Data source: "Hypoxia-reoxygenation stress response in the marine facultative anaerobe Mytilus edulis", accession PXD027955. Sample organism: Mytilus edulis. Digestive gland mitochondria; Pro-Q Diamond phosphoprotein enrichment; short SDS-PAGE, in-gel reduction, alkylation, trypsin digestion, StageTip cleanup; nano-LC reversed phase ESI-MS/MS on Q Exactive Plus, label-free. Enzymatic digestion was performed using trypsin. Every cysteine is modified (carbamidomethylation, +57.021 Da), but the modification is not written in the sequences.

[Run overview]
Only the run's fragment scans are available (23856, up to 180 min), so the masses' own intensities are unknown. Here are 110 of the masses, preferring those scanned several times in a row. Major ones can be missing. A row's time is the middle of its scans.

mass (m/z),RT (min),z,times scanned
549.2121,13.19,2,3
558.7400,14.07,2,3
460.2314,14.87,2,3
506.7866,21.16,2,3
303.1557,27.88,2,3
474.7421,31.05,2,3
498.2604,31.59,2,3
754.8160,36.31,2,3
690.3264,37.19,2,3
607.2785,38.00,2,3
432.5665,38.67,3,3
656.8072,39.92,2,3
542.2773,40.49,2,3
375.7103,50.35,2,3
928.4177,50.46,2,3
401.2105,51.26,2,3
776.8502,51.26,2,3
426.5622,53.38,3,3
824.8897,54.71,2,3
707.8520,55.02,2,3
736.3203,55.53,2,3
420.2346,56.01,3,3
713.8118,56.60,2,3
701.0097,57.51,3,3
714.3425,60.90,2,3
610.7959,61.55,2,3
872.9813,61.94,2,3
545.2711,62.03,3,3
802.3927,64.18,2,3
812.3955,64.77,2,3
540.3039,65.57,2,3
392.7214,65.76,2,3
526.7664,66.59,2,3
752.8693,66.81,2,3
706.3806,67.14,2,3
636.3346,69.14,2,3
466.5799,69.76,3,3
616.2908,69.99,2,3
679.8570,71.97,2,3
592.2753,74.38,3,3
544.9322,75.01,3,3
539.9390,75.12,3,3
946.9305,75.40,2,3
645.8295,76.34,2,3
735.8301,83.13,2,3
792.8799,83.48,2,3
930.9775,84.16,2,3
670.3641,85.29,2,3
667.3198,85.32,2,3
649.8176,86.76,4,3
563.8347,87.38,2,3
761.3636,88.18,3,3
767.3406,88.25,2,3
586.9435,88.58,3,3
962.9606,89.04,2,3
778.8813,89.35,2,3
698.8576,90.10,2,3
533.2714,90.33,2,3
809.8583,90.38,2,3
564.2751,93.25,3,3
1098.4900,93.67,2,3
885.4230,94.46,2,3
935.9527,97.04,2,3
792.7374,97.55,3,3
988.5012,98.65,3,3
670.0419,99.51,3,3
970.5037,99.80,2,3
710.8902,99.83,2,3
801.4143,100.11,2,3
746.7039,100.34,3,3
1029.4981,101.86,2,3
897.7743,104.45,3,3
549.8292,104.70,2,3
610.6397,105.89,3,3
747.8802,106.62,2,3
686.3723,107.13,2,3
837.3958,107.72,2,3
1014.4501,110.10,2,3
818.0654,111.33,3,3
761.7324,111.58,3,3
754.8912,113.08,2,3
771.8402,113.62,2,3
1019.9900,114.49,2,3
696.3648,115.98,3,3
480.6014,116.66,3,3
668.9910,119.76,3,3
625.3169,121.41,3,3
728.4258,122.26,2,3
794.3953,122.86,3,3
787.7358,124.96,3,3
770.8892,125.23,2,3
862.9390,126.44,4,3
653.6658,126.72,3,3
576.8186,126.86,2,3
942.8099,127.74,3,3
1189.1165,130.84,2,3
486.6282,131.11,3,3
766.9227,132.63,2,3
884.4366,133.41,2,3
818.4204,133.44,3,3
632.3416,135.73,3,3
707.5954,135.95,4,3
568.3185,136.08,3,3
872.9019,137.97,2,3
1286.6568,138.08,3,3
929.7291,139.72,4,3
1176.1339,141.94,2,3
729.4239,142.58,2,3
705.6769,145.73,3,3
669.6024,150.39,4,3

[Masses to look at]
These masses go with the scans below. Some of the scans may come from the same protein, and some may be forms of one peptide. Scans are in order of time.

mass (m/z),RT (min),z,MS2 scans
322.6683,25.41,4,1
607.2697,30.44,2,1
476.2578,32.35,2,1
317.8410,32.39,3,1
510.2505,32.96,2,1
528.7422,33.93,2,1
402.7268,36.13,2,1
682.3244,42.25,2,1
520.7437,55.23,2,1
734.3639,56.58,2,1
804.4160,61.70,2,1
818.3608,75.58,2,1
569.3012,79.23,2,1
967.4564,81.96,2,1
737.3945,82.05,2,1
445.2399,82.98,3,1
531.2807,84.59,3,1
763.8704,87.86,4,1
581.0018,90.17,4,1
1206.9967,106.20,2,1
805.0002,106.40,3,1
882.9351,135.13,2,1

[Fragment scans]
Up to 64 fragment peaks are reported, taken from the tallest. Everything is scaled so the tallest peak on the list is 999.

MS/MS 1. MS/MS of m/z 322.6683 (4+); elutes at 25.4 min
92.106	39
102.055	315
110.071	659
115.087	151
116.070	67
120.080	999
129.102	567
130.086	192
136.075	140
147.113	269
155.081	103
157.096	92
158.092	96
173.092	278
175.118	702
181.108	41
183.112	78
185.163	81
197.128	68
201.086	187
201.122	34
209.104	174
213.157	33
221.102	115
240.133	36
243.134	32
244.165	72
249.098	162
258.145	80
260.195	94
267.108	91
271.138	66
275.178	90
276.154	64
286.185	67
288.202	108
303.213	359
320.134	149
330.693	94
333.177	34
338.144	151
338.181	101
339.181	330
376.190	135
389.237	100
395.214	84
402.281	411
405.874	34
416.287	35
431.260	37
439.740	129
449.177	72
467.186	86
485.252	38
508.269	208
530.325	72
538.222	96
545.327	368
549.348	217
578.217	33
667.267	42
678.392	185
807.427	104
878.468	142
Peptide candidates:
* AAEHAEEFVKR picked at isotope +1 | confident, 99%
From: ADIPOR (MEDL_60125, A0A8S3URW4)
Identified fragments:
  120.08 F immonium
  175.12 y1
  110.07 H immonium
  402.28 y3
  303.21 y2
  339.18 y8^3
  102.06 E immonium
  173.09 AE-CO internal
  549.35 y4
  508.27 y8^2
  201.09 AE internal
  678.39 y5
  209.10 HA internal
  249.10 EH-H2O internal
  338.14 AEH internal
  115.09 a2
  320.13 AEH-H2O internal
  878.47 y7
  439.74 y7^2
  807.43 y6
  158.09 y1-NH3
  330.69 y5-H2O^2
  267.11 EH internal
  275.18 y4^2
  467.19 EHAE internal
  395.21 y6-H2O^2
  286.19 y2-NH3
  181.11 HA-CO internal
  405.87 y10^3

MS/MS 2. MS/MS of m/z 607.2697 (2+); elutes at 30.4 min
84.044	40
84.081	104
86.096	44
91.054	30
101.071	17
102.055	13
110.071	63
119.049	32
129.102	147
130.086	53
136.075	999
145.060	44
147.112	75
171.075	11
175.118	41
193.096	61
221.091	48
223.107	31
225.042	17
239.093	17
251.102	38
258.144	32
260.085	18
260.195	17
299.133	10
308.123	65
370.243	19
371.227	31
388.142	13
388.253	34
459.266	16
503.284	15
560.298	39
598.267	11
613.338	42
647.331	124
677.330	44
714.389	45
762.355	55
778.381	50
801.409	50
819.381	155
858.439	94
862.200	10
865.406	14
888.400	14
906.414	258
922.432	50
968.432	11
Peptide candidates:
* SGYSGDSGDQLK | confident, 99%
From: Mitochondrial inner membrane protease ATP23 (MEDL_23764, A0A8S3RN14)
Identified fragments:
  136.08 Y immonium
  906.41 y9
  819.38 y8
  129.10 y1-H2O
  647.33 y6
  84.08 K-NH3 immonium
  147.11 y1
  308.12 b3
  193.10 GY-CO internal
  762.36 y7
  130.09 y1-NH3
  221.09 GY internal
  145.06 b2
  86.10 L/I immonium
  84.04 Q-NH3 immonium
  560.30 y5
  251.10 YS internal
  388.25 y3
  223.11 YS-CO internal
  371.23 y3-NH3
  370.24 y3-H2O
  260.09 SGD internal
  260.20 y2
  101.07 Q immonium
  503.28 y4
  888.40 y9-H2O
  388.14 SGDQ internal
  598.27 p-H2O^2

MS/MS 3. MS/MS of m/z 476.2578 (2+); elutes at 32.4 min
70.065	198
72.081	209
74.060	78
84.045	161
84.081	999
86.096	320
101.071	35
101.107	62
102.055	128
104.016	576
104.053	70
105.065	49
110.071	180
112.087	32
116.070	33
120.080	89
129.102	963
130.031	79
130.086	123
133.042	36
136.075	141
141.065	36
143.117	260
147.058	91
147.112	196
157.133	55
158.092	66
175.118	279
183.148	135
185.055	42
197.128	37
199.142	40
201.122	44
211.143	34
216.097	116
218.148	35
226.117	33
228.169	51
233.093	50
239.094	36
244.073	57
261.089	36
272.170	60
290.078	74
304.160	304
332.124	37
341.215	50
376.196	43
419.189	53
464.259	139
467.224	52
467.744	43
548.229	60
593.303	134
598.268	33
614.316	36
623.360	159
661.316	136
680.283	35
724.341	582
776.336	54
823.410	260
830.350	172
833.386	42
Peptide candidates:
* KVMEAFAR | confident, 99%
From: 2-oxoisovalerate dehydrogenase subunit alpha (MEDL_18244, A0A8S3R720)
Identified fragments:
  84.08 K-NH3 immonium
  724.34 y6
  175.12 y1
  823.41 y7
  72.08 V immonium
  84.05 E-H2O immonium
  464.26 y4
  593.30 y5
  102.06 E immonium
  120.08 F immonium
  104.05 M immonium
  158.09 y1-NH3
  101.11 a1
  419.19 EAFA internal
  228.17 b2
  376.20 y3-NH3
  467.74 p-NH3^2
  332.12 MEA internal
  211.14 b2-NH3
  112.09 R-NH3 immonium

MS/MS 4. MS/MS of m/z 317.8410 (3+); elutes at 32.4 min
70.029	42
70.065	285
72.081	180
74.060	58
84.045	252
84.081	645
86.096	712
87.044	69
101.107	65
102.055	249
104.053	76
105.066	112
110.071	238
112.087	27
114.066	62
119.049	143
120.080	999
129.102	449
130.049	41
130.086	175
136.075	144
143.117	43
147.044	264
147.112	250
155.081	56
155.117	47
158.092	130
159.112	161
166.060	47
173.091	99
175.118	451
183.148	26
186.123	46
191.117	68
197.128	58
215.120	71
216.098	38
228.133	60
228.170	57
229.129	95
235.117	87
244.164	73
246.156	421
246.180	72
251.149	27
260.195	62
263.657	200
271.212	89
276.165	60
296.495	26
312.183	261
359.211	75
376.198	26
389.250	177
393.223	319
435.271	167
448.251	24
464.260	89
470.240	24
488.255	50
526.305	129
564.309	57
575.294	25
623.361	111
Same neutral mass as scan 3, at another charge and at about the same time. Shared peaks include that scan's b2, y1 and y4.
Peptide candidates:
* KVMEAFAR | confident, 99%
From: 2-oxoisovalerate dehydrogenase subunit alpha (MEDL_18244, A0A8S3R720)
Identified fragments:
  120.08 F immonium
  84.08 K-NH3 immonium
  175.12 y1
  246.16 y2
  393.22 y3
  84.05 E-H2O immonium
  102.06 E immonium
  72.08 V immonium
  158.09 y1-NH3
  229.13 y2-NH3
  464.26 y4
  104.05 M immonium
  359.21 b3
  101.11 a1
  228.17 b2
  488.26 b4
  112.09 R-NH3 immonium
  376.20 y3-NH3
  575.29 y5-H2O
  470.24 b4-H2O

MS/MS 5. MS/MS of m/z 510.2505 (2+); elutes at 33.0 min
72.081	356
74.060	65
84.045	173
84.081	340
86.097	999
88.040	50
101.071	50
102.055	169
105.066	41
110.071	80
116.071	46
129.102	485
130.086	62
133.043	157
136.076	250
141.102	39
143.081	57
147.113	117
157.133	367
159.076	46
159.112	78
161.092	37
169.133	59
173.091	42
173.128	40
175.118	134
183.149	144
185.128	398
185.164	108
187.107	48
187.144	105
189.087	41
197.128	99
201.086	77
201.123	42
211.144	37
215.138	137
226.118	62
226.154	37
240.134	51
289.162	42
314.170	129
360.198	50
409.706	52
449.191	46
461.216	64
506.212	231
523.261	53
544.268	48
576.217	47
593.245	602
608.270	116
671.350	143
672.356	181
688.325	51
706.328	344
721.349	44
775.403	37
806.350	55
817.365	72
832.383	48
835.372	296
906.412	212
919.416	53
Peptide candidates:
* LAELSGCNR | confident, 99%
From: L-2-hydroxyglutarate dehydrogenase, mitochondrial (MEDL_41068, A0A8S3TBA5)
Identified fragments:
  86.10 L/I immonium
  593.25 y5
  185.13 b2
  157.13 a2
  706.33 y6
  835.37 y7
  506.21 y4
  906.41 y8
  84.05 E-H2O immonium
  102.06 E immonium
  133.04 C(cam) immonium
  175.12 y1
  314.17 b3
  201.09 AE internal
  817.37 y7-H2O
  688.33 y6-H2O
  576.22 y5-NH3
  449.19 y3
  289.16 y2
  201.12 LS internal
  173.09 AE-CO internal
  173.13 LS-CO internal

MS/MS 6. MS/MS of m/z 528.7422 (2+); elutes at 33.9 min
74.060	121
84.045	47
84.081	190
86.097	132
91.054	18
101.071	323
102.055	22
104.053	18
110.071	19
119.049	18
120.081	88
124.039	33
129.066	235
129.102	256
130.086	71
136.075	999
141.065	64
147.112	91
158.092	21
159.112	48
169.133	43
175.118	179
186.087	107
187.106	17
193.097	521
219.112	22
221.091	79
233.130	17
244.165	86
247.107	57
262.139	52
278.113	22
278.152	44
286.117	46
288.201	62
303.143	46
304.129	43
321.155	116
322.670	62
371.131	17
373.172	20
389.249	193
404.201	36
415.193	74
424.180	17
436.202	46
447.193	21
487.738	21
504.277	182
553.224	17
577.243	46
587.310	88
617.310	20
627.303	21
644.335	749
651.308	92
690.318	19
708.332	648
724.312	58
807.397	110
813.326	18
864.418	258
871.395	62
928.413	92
Peptide candidates:
* GAGYGM[+15.9949]DTIR | confident, 99%
From: 2-oxoisovalerate dehydrogenase subunit alpha (MEDL_18244, A0A8S3R720)
Identified fragments:
  136.08 Y immonium
  644.34 y6-CH4SO
  708.33 y6
  193.10 GY-CO internal
  101.07 a2
  864.42 y8-CH4SO
  129.07 b2
  389.25 y3
  504.28 y4
  175.12 y1
  86.10 L/I immonium
  74.06 T immonium
  807.40 y7-CH4SO
  186.09 b3
  651.31 y5
  928.41 y8
  587.31 y5-CH4SO
  221.09 GY internal
  871.40 y7
  288.20 y2
  436.20 y7^2
  404.20 y7-CH4SO^2
  278.11 GYG internal
  158.09 a3
  690.32 y6-H2O
  104.05 M immonium

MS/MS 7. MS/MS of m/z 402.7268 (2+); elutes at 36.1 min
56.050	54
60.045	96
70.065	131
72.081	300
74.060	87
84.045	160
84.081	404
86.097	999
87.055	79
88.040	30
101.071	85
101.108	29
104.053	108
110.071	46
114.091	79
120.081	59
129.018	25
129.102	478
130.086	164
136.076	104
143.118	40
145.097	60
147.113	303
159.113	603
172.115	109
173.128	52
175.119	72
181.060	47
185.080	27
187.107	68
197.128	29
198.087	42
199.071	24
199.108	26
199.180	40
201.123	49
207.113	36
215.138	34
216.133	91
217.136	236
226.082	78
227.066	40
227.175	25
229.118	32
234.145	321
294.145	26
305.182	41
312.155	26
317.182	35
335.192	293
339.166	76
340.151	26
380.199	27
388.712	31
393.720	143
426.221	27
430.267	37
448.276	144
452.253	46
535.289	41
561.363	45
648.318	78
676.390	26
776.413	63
Peptide candidates:
* QDLLTSK | confident, 99%
From: Signal recognition particle receptor subunit beta (MEDL_28943, A0A8S3S250)
Identified fragments:
  86.10 L/I immonium
  129.10 y1-H2O
  84.08 K-NH3 immonium
  234.15 y2
  147.11 y1
  335.19 y3
  130.09 y1-NH3
  84.05 Q-NH3 immonium
  448.28 y4
  393.72 p-H2O^2
  60.05 S immonium
  216.13 y2-H2O
  74.06 T immonium
  101.07 a1
  226.08 b2-H2O
  339.17 b3-H2O
  201.12 DL-CO internal
  452.25 b4-H2O
  561.36 y5
  199.18 LL-CO internal
  227.07 b2-NH3
  430.27 y4-H2O
  317.18 y3-H2O
  215.14 LT internal
  229.12 DL internal
  88.04 D immonium
  101.11 K immonium
  197.13 LT-H2O internal
  340.15 b3-NH3
  676.39 y6
  227.18 LL internal

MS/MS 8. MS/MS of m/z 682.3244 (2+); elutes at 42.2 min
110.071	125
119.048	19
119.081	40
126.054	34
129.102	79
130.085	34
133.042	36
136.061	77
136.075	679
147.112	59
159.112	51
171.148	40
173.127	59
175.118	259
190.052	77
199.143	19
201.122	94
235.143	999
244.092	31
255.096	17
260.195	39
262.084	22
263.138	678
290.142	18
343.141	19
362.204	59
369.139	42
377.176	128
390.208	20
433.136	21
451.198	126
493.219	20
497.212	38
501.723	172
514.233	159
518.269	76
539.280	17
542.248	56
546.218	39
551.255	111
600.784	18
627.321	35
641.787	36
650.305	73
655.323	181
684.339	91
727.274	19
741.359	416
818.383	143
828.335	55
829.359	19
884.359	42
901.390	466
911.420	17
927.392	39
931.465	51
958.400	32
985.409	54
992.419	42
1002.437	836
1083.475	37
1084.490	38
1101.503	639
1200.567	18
Peptide candidates:
* YVVTCGGLHSDR | confident, 99%
From: L-2-hydroxyglutarate dehydrogenase, mitochondrial (MEDL_41068, A0A8S3TBA5)
Identified fragments:
  235.14 a2
  1002.44 y9
  136.08 Y immonium
  263.14 b2
  1101.50 y10
  901.39 y8
  741.36 y7
  175.12 y1
  501.72 y9^2
  514.23 y4
  377.18 y3
  451.20 y8^2
  110.07 H immonium
  551.26 y10^2
  201.12 VT internal
  684.34 y6
  362.20 b3
  173.13 VT-CO internal
  542.25 y10-H2O^2
  985.41 y9-NH3
  884.36 y8-NH3
  171.15 VV-CO internal
  497.21 y4-NH3
  133.04 C(cam) immonium
  627.32 y5
  262.08 TC internal
  199.14 VV internal
  600.78 y11^2
  290.14 y2
  1200.57 y11

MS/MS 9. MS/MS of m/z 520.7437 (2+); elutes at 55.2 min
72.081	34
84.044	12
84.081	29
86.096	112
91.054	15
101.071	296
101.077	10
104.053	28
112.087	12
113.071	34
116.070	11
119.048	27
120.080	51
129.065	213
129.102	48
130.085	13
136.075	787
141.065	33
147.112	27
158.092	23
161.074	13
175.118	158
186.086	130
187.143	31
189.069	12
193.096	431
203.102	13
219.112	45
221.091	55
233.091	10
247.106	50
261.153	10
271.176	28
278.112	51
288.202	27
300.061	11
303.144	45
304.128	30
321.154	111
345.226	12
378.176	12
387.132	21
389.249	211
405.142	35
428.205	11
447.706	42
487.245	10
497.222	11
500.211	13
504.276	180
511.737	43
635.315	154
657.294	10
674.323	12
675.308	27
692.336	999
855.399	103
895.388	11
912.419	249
Relative to scan 6, this peptide measures about 16.00 Da lighter. The peaks in common include scan 6's b2, b3, y1, y2, y3 and y4. Shifted by that mass, divided by the ion's charge: scan 6's y5 to 635.32, y6 to 692.34, y7 to 855.40, y7^2 to 428.21, y8 to 912.42.
Peptide candidates:
* GAGYGMDTIR | confident, 99%
From: 2-oxoisovalerate dehydrogenase subunit alpha (MEDL_18244, A0A8S3R720)
Identified fragments:
  692.34 y6
  136.08 Y immonium
  193.10 GY-CO internal
  101.07 a2
  912.42 y8
  129.07 b2
  389.25 y3
  504.28 y4
  175.12 y1
  635.32 y5
  186.09 b3
  86.10 L/I immonium
  855.40 y7
  221.09 GY internal
  278.11 GYG internal
  511.74 p-H2O^2
  447.71 y8-H2O^2
  405.14 GMDT internal
  271.18 y2-NH3
  104.05 M immonium
  288.20 y2
  675.31 y6-NH3
  158.09 a3
  161.07 GM-CO internal
  674.32 y6-H2O
  189.07 GM internal
  112.09 R-NH3 immonium
  895.39 y8-NH3
  428.21 y7^2
  487.25 y4-NH3

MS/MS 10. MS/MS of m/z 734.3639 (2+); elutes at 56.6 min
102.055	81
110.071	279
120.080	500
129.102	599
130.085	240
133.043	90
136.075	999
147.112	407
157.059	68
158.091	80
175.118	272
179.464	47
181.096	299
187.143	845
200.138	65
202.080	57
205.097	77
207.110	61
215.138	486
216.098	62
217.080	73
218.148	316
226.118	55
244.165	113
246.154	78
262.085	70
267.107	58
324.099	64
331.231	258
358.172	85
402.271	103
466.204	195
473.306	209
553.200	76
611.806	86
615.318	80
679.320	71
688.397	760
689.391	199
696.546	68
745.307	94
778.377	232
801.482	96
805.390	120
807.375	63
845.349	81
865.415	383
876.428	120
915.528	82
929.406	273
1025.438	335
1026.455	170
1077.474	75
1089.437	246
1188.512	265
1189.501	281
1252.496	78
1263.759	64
Peptide candidates:
* FGSNM[+15.9949]NISQAALAK | confident, 99%
From: Nicotinic receptor-associated protein 1,Protein BONZAI 1,Copine-E,Copine-5,Protein BONZAI 2,Copine-8,Copine-1,Copine-2,Copine-A,Copine-4,Copine-B,Cop ine-9,Copine-7,Copine-6,Copine-3 (MEDL_12388, A0A8S3QL98)
Identified fragments:
  688.40 y7
  129.10 y1-H2O
  120.08 F immonium
  147.11 y1
  218.15 y2
  331.23 y3
  130.09 y1-NH3
  473.31 y5
  402.27 y4
  801.48 y8
  358.17 SQAA internal
  915.53 y9
  205.10 b2
  553.20 b5
  200.14 y2-H2O

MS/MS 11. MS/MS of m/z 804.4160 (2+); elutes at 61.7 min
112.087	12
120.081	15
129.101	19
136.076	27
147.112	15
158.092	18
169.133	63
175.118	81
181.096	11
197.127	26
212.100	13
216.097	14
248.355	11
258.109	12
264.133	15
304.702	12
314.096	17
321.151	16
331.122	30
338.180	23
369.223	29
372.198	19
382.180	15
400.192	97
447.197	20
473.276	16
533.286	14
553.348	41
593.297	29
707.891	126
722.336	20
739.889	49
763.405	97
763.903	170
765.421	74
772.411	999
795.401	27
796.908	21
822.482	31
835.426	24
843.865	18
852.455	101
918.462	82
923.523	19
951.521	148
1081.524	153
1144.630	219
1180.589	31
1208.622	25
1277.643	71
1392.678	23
Peptide candidates:
* ENRPVLIEAM[+15.9949]TYR | confident, 99%
From: 2-oxoisovalerate dehydrogenase subunit alpha (MEDL_18244, A0A8S3R720)
Identified fragments:
  772.41 p-CH4SO^2
  1144.63 y10-CH4SO
  951.52 b8
  707.89 y12-CH4SO^2
  400.19 b3
  175.12 y1
  739.89 y12^2
  822.48 b7
  593.30 y5-CH4SO
  136.08 Y immonium
  795.40 p-H2O^2
  1208.62 y10
  835.43 y7-CH4SO
  338.18 y2
  372.20 a3
  923.52 a8
  158.09 y1-NH3
  321.15 y2-NH3
  382.18 b3-H2O
  216.10 a2
  112.09 R-NH3 immonium

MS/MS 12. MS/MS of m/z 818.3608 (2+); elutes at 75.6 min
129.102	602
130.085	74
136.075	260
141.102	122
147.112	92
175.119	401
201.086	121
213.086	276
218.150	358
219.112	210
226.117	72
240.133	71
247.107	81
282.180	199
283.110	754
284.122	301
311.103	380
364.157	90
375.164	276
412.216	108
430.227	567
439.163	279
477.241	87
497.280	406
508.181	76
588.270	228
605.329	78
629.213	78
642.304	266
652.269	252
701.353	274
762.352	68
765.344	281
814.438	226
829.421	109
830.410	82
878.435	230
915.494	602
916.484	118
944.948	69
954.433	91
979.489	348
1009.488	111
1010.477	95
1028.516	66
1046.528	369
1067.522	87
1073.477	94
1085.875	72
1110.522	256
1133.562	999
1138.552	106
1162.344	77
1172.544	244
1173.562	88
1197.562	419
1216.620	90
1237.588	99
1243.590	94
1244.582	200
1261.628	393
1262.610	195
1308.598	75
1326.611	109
Peptide candidates:
* M[+15.9949]YQSMTLLNTM[+15.9949]DR | confident, 99%
From: 2-oxoisovalerate dehydrogenase subunit alpha (MEDL_18244, A0A8S3R720)
Identified fragments:
  1133.56 y10-CH4SO
  283.11 a2
  1197.56 y10
  175.12 y1
  311.10 b2
  1046.53 y9-CH4SO
  979.49 y8
  765.34 y6
  439.16 b3
  375.16 b3-CH4SO
  701.35 y6-CH4SO
  136.08 Y immonium
  1110.52 y9
  652.27 y5
  878.44 y7
  588.27 y5-CH4SO
  814.44 y7-CH4SO
  247.11 b2-CH4SO
  508.18 b4-H2O
  1308.60 y11-NH3

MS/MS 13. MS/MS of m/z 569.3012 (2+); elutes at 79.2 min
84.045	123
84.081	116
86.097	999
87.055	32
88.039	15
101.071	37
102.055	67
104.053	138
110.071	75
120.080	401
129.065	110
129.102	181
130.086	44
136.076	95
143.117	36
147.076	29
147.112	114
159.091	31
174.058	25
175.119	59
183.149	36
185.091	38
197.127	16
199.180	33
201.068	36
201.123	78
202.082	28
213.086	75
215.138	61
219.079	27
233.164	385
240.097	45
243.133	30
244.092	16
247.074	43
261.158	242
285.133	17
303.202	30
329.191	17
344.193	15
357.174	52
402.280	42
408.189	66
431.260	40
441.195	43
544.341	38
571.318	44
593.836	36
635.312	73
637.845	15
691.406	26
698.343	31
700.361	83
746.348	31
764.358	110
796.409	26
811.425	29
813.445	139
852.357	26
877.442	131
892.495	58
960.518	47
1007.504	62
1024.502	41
Peptide candidates:
* IFIENLM[+15.9949]NK | confident, 99%
From: E3 ubiquitin-protein ligase CBL (MEDL_9539, A0A8S3QIL2)
Identified fragments:
  86.10 L/I immonium
  120.08 F immonium
  233.16 a2
  261.16 b2
  129.10 y1-H2O
  813.45 y7-CH4SO
  104.05 M immonium
  877.44 b7
  84.05 E-H2O immonium
  84.08 K-NH3 immonium
  147.11 y1
  764.36 y6
  700.36 y6-CH4SO
  635.31 y5
  102.06 E immonium
  408.19 y3
  215.14 IE-CO internal
  357.17 IEN internal
  130.09 y1-NH3
  571.32 y5-CH4SO
  1024.50 y8
  87.06 N immonium
  746.35 y6-H2O
  243.13 IE internal
  244.09 EN internal
  344.19 y3-CH4SO

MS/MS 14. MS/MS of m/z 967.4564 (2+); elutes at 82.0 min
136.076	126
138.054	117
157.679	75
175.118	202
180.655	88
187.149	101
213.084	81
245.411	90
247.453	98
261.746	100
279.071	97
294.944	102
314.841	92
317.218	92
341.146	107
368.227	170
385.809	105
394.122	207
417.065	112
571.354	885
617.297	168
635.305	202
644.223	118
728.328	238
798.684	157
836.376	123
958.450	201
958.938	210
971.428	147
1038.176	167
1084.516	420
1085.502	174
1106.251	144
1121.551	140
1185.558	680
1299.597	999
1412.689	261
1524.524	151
Peptide candidates:
* YDDKINTLNENEYFR | fairly confident, 90%
From: E3 ubiquitin-protein ligase CBL (MEDL_9539, A0A8S3QIL2)
Identified fragments:
  1299.60 y10
  1185.56 y9
  1084.52 y8
  1412.69 y11
  728.33 y5
  958.94 p-NH3^2
  394.12 b3
  175.12 y1
  635.31 b5
  958.45 p-H2O^2
  617.30 b5-H2O
  971.43 y7
  136.08 Y immonium

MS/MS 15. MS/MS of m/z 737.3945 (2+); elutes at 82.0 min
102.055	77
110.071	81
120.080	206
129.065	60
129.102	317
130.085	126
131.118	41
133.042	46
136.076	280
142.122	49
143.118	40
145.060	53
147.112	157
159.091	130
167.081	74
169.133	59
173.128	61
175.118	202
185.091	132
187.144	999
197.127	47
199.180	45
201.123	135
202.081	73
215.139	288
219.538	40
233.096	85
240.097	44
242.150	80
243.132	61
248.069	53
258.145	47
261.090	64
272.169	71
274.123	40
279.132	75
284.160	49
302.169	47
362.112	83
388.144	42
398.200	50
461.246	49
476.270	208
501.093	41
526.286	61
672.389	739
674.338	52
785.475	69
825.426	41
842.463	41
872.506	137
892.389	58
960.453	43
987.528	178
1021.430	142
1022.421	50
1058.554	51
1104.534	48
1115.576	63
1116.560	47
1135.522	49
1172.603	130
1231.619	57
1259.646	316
Peptide candidates:
* TLSGGADSLPVSLEK | confident, 99%
From: MPDZ (MEDL_13354, A0A8S3QUQ3)
Identified fragments:
  187.14 a2
  672.39 y6
  129.10 y1-H2O
  1259.65 y13
  215.14 b2
  476.27 y4
  987.53 y9
  147.11 y1
  872.51 y8
  201.12 LS internal
  1172.60 y12
  130.09 y1-NH3
  102.06 E immonium
  202.08 SGG internal
  785.48 y7
  1115.58 y11
  173.13 LS-CO internal
  243.13 LE internal
  526.29 PVSLE internal
  129.07 GA internal
  145.06 SG internal
  1058.55 y10
  398.20 b5-H2O
  284.16 b3-H2O
  258.15 y2-H2O
  302.17 b3
  197.13 b2-H2O

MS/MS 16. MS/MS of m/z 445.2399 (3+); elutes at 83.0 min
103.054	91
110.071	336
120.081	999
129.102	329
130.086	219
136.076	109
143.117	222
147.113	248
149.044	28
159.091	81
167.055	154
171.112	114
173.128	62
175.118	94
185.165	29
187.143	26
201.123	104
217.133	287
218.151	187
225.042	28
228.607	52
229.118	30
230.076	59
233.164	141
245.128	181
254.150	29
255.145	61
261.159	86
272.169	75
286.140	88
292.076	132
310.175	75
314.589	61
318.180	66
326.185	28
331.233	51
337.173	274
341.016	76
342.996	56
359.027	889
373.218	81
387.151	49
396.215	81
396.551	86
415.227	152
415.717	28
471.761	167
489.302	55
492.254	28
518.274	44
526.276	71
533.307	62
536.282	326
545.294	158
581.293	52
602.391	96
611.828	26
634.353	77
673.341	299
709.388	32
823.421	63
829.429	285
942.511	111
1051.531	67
Peptide candidates:
* FPFLGVHYTPR | confident, 99%
From: L-2-hydroxyglutarate dehydrogenase, mitochondrial (MEDL_41068, A0A8S3TBA5)
Identified fragments:
  120.08 F immonium
  110.07 H immonium
  536.28 y4
  673.34 y5
  217.13 a2
  829.43 y7
  337.17 y5^2
  143.12 LG-CO internal
  245.13 b2
  471.76 y8^2
  545.29 y9^2
  233.16 FL-CO internal
  171.11 LG internal
  942.51 y8
  136.08 Y immonium
  175.12 y1
  261.16 FL internal
  396.55 y10^3 M+1
  373.22 y3
  396.22 y10^3
  272.17 y2
  318.18 FLG internal
  255.15 y2-NH3
  518.27 y4-H2O

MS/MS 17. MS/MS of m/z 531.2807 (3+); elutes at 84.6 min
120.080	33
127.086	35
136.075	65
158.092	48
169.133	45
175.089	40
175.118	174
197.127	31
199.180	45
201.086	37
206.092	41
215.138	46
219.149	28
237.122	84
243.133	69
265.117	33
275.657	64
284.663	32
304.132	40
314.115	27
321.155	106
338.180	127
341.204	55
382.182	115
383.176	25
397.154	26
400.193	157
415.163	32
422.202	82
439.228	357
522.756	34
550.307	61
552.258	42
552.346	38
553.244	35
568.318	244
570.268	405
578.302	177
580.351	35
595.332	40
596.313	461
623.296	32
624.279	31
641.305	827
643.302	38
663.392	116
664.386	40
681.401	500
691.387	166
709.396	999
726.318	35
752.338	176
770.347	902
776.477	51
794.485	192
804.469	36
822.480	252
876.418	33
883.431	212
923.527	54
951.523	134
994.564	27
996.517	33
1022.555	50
Compared with scan 11, this peptide measures about 16.00 Da lighter. Recurring here: scan 11's b3, b7, b8, y1 and y2.
Peptide candidates:
* ENRPVLIEAMTYR | confident, 99%
From: 2-oxoisovalerate dehydrogenase subunit alpha (MEDL_18244, A0A8S3R720)
Identified fragments:
  709.40 b6
  770.35 y6
  641.31 y5
  681.40 a6
  596.31 b5
  570.27 y4
  439.23 y3
  822.48 b7
  568.32 a5
  883.43 y7
  794.49 a7
  578.30 b5-H2O
  752.34 y6-H2O
  175.12 y1
  691.39 b6-H2O
  400.19 b3
  951.52 b8
  338.18 y2
  382.18 b3-H2O
  321.16 y5^2
  237.12 TY-CO internal
  422.20 y3-NH3
  243.13 IE internal
  136.08 Y immonium
  923.53 a8
  1022.56 b9
  158.09 y1-NH3
  215.14 IE-CO internal
  169.13 PV-CO internal
  552.26 y4-H2O
  304.13 AMT internal
  201.09 EA internal
  804.47 b7-H2O
  553.24 y4-NH3
  996.52 y8
  265.12 TY internal
  623.30 y5-H2O
  624.28 y5-NH3
  197.13 PV internal
  994.56 a9

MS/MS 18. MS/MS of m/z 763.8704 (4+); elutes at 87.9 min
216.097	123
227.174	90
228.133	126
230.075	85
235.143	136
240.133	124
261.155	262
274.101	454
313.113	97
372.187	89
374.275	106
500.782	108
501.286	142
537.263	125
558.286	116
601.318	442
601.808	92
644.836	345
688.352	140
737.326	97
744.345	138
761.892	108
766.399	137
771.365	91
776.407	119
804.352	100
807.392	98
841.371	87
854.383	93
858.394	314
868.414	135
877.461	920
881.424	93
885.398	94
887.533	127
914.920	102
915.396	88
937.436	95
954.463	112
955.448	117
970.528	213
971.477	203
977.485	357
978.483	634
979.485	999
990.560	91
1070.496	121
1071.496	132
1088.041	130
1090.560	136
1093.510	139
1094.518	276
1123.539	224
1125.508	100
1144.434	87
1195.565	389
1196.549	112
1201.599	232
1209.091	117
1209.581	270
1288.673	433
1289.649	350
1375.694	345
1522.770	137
Peptide candidates:
* SAGKDVADNLGDNCIFSPTNVTSEADVKK | fairly confident, 90%
From: 3-hydroxyacyl-CoA dehydrogenase type-2 (MEDL_30138, A0A8S3SHT2)
Identified fragments:
  877.46 y8
  1288.67 y12
  644.84 y12^2
  1375.69 y13
  858.39 b9
  971.48 b10
  688.35 y13^2
  744.35 b8
  1522.77 y14
  1090.56 y10
  216.10 b3
  776.41 y7
  558.29 b6
  954.46 b10-NH3
  761.89 y14^2
  374.28 y3
  1125.51 b12-H2O
  372.19 AGKD internal
  841.37 b9-NH3

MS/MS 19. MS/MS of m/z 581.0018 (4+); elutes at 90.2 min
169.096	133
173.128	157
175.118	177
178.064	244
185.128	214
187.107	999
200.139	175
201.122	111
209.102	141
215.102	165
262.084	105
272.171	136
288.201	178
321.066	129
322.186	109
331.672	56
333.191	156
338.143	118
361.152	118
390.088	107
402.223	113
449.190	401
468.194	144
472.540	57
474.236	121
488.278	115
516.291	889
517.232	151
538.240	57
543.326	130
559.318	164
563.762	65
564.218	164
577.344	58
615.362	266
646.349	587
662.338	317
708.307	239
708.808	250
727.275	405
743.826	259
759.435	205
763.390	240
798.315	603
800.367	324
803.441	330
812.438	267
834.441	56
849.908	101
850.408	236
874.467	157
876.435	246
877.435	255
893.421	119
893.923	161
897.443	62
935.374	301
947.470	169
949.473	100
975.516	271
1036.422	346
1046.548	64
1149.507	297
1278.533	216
Peptide candidates:
* DVCCSVLAHELTHAYDNCR picked at isotope +1 | confident, 99%
From: Mitochondrial inner membrane protease ATP23 (MEDL_23764, A0A8S3RN14)
Identified fragments:
  187.11 a2
  798.32 y6
  727.28 y5
  449.19 y3
  1036.42 y8
  800.37 y13^2
  935.37 y7
  1149.51 y9
  743.83 y12^2
  708.81 y11^2 M+1
  708.31 y11^2
  850.41 y14^2 M+1
  175.12 y1
  215.10 b2
  564.22 y4
  893.92 y15^2 M+1
  468.19 y7^2
  893.42 y15^2
  338.14 AHE internal
  322.19 LAH internal
  849.91 y14^2
  472.54 y11^3

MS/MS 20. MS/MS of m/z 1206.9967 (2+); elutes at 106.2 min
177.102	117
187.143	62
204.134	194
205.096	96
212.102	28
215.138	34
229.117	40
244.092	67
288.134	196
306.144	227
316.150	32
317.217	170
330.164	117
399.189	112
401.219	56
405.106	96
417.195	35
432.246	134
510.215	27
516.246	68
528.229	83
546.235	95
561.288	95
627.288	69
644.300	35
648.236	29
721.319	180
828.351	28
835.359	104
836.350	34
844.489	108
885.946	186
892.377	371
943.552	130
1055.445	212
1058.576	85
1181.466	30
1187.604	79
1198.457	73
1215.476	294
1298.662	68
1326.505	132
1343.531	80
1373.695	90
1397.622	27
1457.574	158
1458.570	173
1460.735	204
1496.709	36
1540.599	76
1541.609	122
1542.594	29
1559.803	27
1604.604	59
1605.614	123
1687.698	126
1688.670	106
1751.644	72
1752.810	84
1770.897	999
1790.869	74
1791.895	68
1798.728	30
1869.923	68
Peptide candidates:
* GFTLDQFM[+15.9949]NQCYGNCEDLGK | confident, 99%
From: 2-oxoisovalerate dehydrogenase subunit alpha (MEDL_18244, A0A8S3R720)
Identified fragments:
  892.38 y8
  1215.48 y10
  306.14 b3
  1055.45 y9
  288.13 b3-H2O
  204.13 y2
  721.32 y6
  1458.57 y12 M+1
  317.22 y3
  1457.57 y12
  432.25 y4
  1326.51 y11-NH3
  177.10 a2
  330.16 TLD internal
  835.36 y7
  205.10 b2
  405.11 CED internal
  561.29 y5
  1343.53 y11
  1198.46 y10-NH3
  516.25 b5-H2O
  244.09 DQ internal
  187.14 TL-CO internal
  1604.60 y13
  401.22 b4-H2O
  229.12 LD internal
  644.30 b6-H2O
  215.14 TL internal

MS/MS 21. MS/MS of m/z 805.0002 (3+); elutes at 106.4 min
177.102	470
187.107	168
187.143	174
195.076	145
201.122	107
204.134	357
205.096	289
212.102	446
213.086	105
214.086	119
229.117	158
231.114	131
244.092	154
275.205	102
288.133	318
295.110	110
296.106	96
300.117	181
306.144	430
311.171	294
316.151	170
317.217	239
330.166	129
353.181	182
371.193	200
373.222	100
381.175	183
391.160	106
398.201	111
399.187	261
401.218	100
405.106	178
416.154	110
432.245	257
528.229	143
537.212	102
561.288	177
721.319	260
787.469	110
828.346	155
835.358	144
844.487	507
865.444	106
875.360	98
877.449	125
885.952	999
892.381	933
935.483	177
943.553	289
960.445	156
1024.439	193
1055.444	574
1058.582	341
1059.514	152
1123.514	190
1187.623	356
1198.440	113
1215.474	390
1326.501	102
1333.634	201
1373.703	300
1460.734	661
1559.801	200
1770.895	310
The same neutral mass as scan 20, in a different charge state and at about the same time. Shared peaks include that scan's y3, y4, y5, y6, y7, y8, y9 and y10.
Peptide candidates:
* GFTLDQFM[+15.9949]NQCYGNCEDLGK | confident, 99%
From: 2-oxoisovalerate dehydrogenase subunit alpha (MEDL_18244, A0A8S3R720)
Identified fragments:
  892.38 y8
  1055.44 y9
  177.10 a2
  306.14 b3
  1215.47 y10
  204.13 y2
  288.13 b3-H2O
  205.10 b2
  721.32 y6
  432.25 y4
  317.22 y3
  405.11 CED internal
  561.29 y5
  187.11 y2-NH3
  835.36 y7
  528.23 y9^2
  330.17 TLD internal
  1198.44 y10-NH3
  391.16 DQF internal
  537.21 QFM[+15.9949]N internal
  1326.50 y11-NH3
  401.22 b4-H2O
  875.36 y8-NH3

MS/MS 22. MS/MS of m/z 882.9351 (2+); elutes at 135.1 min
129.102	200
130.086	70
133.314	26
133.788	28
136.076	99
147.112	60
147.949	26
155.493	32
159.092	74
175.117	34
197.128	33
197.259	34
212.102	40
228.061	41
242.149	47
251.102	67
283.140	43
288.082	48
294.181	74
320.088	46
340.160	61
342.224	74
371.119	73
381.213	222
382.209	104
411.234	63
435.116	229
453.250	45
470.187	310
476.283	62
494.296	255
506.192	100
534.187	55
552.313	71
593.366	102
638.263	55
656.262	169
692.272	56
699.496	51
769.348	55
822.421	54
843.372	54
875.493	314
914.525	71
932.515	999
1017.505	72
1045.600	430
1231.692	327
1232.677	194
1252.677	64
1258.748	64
Peptide candidates:
* M[+15.9949]N[+0.9840]GDVWLGPNAVLSFK | confident, 98%
From: L-2-hydroxyglutarate dehydrogenase, mitochondrial (MEDL_41068, A0A8S3TBA5)
Identified fragments:
  932.52 y9
  1045.60 y10
  1231.69 y11
  875.49 y8
  470.19 b5-CH4SO
  494.30 y4
  435.12 b4
  381.21 y3
  129.10 y1-H2O
  656.26 b6-CH4SO
  382.21 LGPN internal
  593.37 y5
  506.19 a5
  294.18 y2
  159.09 W immonium
  371.12 b4-CH4SO
  130.09 y1-NH3
  476.28 y4-H2O
  340.16 GPNA internal
  147.11 y1
  769.35 b7-CH4SO
  534.19 b5
  288.08 N[+0.9840]GD internal
  320.09 b3
  283.14 PNA internal
  212.10 PN internal

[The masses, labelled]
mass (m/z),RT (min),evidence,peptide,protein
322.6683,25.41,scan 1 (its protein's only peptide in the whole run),AAEHAEEFVKR picked at isotope +1,ADIPOR (A0A8S3URW4) (rests on one peptide)
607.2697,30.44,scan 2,SGYSGDSGDQLK,Mitochondrial inner membrane protease ATP23 (A0A8S3RN14)
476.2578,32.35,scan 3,KVMEAFAR,2-oxoisovalerate dehydrogenase subunit alpha (A0A8S3R720)
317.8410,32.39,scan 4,KVMEAFAR,2-oxoisovalerate dehydrogenase subunit alpha (A0A8S3R720)
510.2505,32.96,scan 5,LAELSGCNR,"L-2-hydroxyglutarate dehydrogenase, mitochondrial (A0A8S3TBA5)"
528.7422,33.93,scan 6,GAGYGM[+15.9949]DTIR,2-oxoisovalerate dehydrogenase subunit alpha (A0A8S3R720)
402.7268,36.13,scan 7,QDLLTSK,Signal recognition particle receptor subunit beta (A0A8S3S250)
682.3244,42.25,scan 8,YVVTCGGLHSDR,"L-2-hydroxyglutarate dehydrogenase, mitochondrial (A0A8S3TBA5)"
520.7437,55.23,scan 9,GAGYGMDTIR,2-oxoisovalerate dehydrogenase subunit alpha (A0A8S3R720)
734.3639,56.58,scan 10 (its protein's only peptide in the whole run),FGSNM[+15.9949]NISQAALAK,"Nicotinic receptor-associated protein 1,Protein BONZAI 1,Copine-E,Copine-5,Protein BONZAI 2,Copine-8,Copine-1,Copine-2,Copine-A,Copine-4,Copine-B,Cop ine-9,Copine-7,Copine-6,Copine-3 (A0A8S3QL98) (rests on one peptide)"
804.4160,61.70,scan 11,ENRPVLIEAM[+15.9949]TYR,2-oxoisovalerate dehydrogenase subunit alpha (A0A8S3R720)
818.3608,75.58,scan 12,M[+15.9949]YQSMTLLNTM[+15.9949]DR,2-oxoisovalerate dehydrogenase subunit alpha (A0A8S3R720)
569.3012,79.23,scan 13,IFIENLM[+15.9949]NK,E3 ubiquitin-protein ligase CBL (A0A8S3QIL2)
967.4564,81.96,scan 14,YDDKINTLNENEYFR,E3 ubiquitin-protein ligase CBL (A0A8S3QIL2)
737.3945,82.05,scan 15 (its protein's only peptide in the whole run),TLSGGADSLPVSLEK,MPDZ (A0A8S3QUQ3) (rests on one peptide)
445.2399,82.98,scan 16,FPFLGVHYTPR,"L-2-hydroxyglutarate dehydrogenase, mitochondrial (A0A8S3TBA5)"
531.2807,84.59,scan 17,ENRPVLIEAMTYR,2-oxoisovalerate dehydrogenase subunit alpha (A0A8S3R720)
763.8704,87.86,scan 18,SAGKDVADNLGDNCIFSPTNVTSEADVKK,3-hydroxyacyl-CoA dehydrogenase type-2 (A0A8S3SHT2)
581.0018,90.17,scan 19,DVCCSVLAHELTHAYDNCR picked at isotope +1,Mitochondrial inner membrane protease ATP23 (A0A8S3RN14)
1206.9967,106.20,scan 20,GFTLDQFM[+15.9949]NQCYGNCEDLGK,2-oxoisovalerate dehydrogenase subunit alpha (A0A8S3R720)
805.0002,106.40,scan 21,GFTLDQFM[+15.9949]NQCYGNCEDLGK,2-oxoisovalerate dehydrogenase subunit alpha (A0A8S3R720)
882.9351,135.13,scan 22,M[+15.9949]N[+0.9840]GDVWLGPNAVLSFK,"L-2-hydroxyglutarate dehydrogenase, mitochondrial (A0A8S3TBA5)"

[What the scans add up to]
- Scans 2 and 19: 2 peptides of Mitochondrial inner membrane protease ATP23 (MEDL_23764, A0A8S3RN14). These scans cover residues 62-73 and 139-157 of its 270 residues.
- Scans 3, 4, 6, 9, 11, 12, 17, 20 and 21: 5 peptides of 2-oxoisovalerate dehydrogenase subunit alpha (MEDL_18244, A0A8S3R720). These scans cover residues 88-100, 151-170, 271-280, 303-315 and 371-378 of its 429 residues.
- Scans 5, 8, 16 and 22: 4 peptides of L-2-hydroxyglutarate dehydrogenase, mitochondrial (MEDL_41068, A0A8S3TBA5). These scans cover residues 193-213 and 247-273 of its 569 residues.
- Scans 13 and 14: 2 peptides of E3 ubiquitin-protein ligase CBL (MEDL_9539, A0A8S3QIL2). These scans cover residues 80-103 of its 175 residues.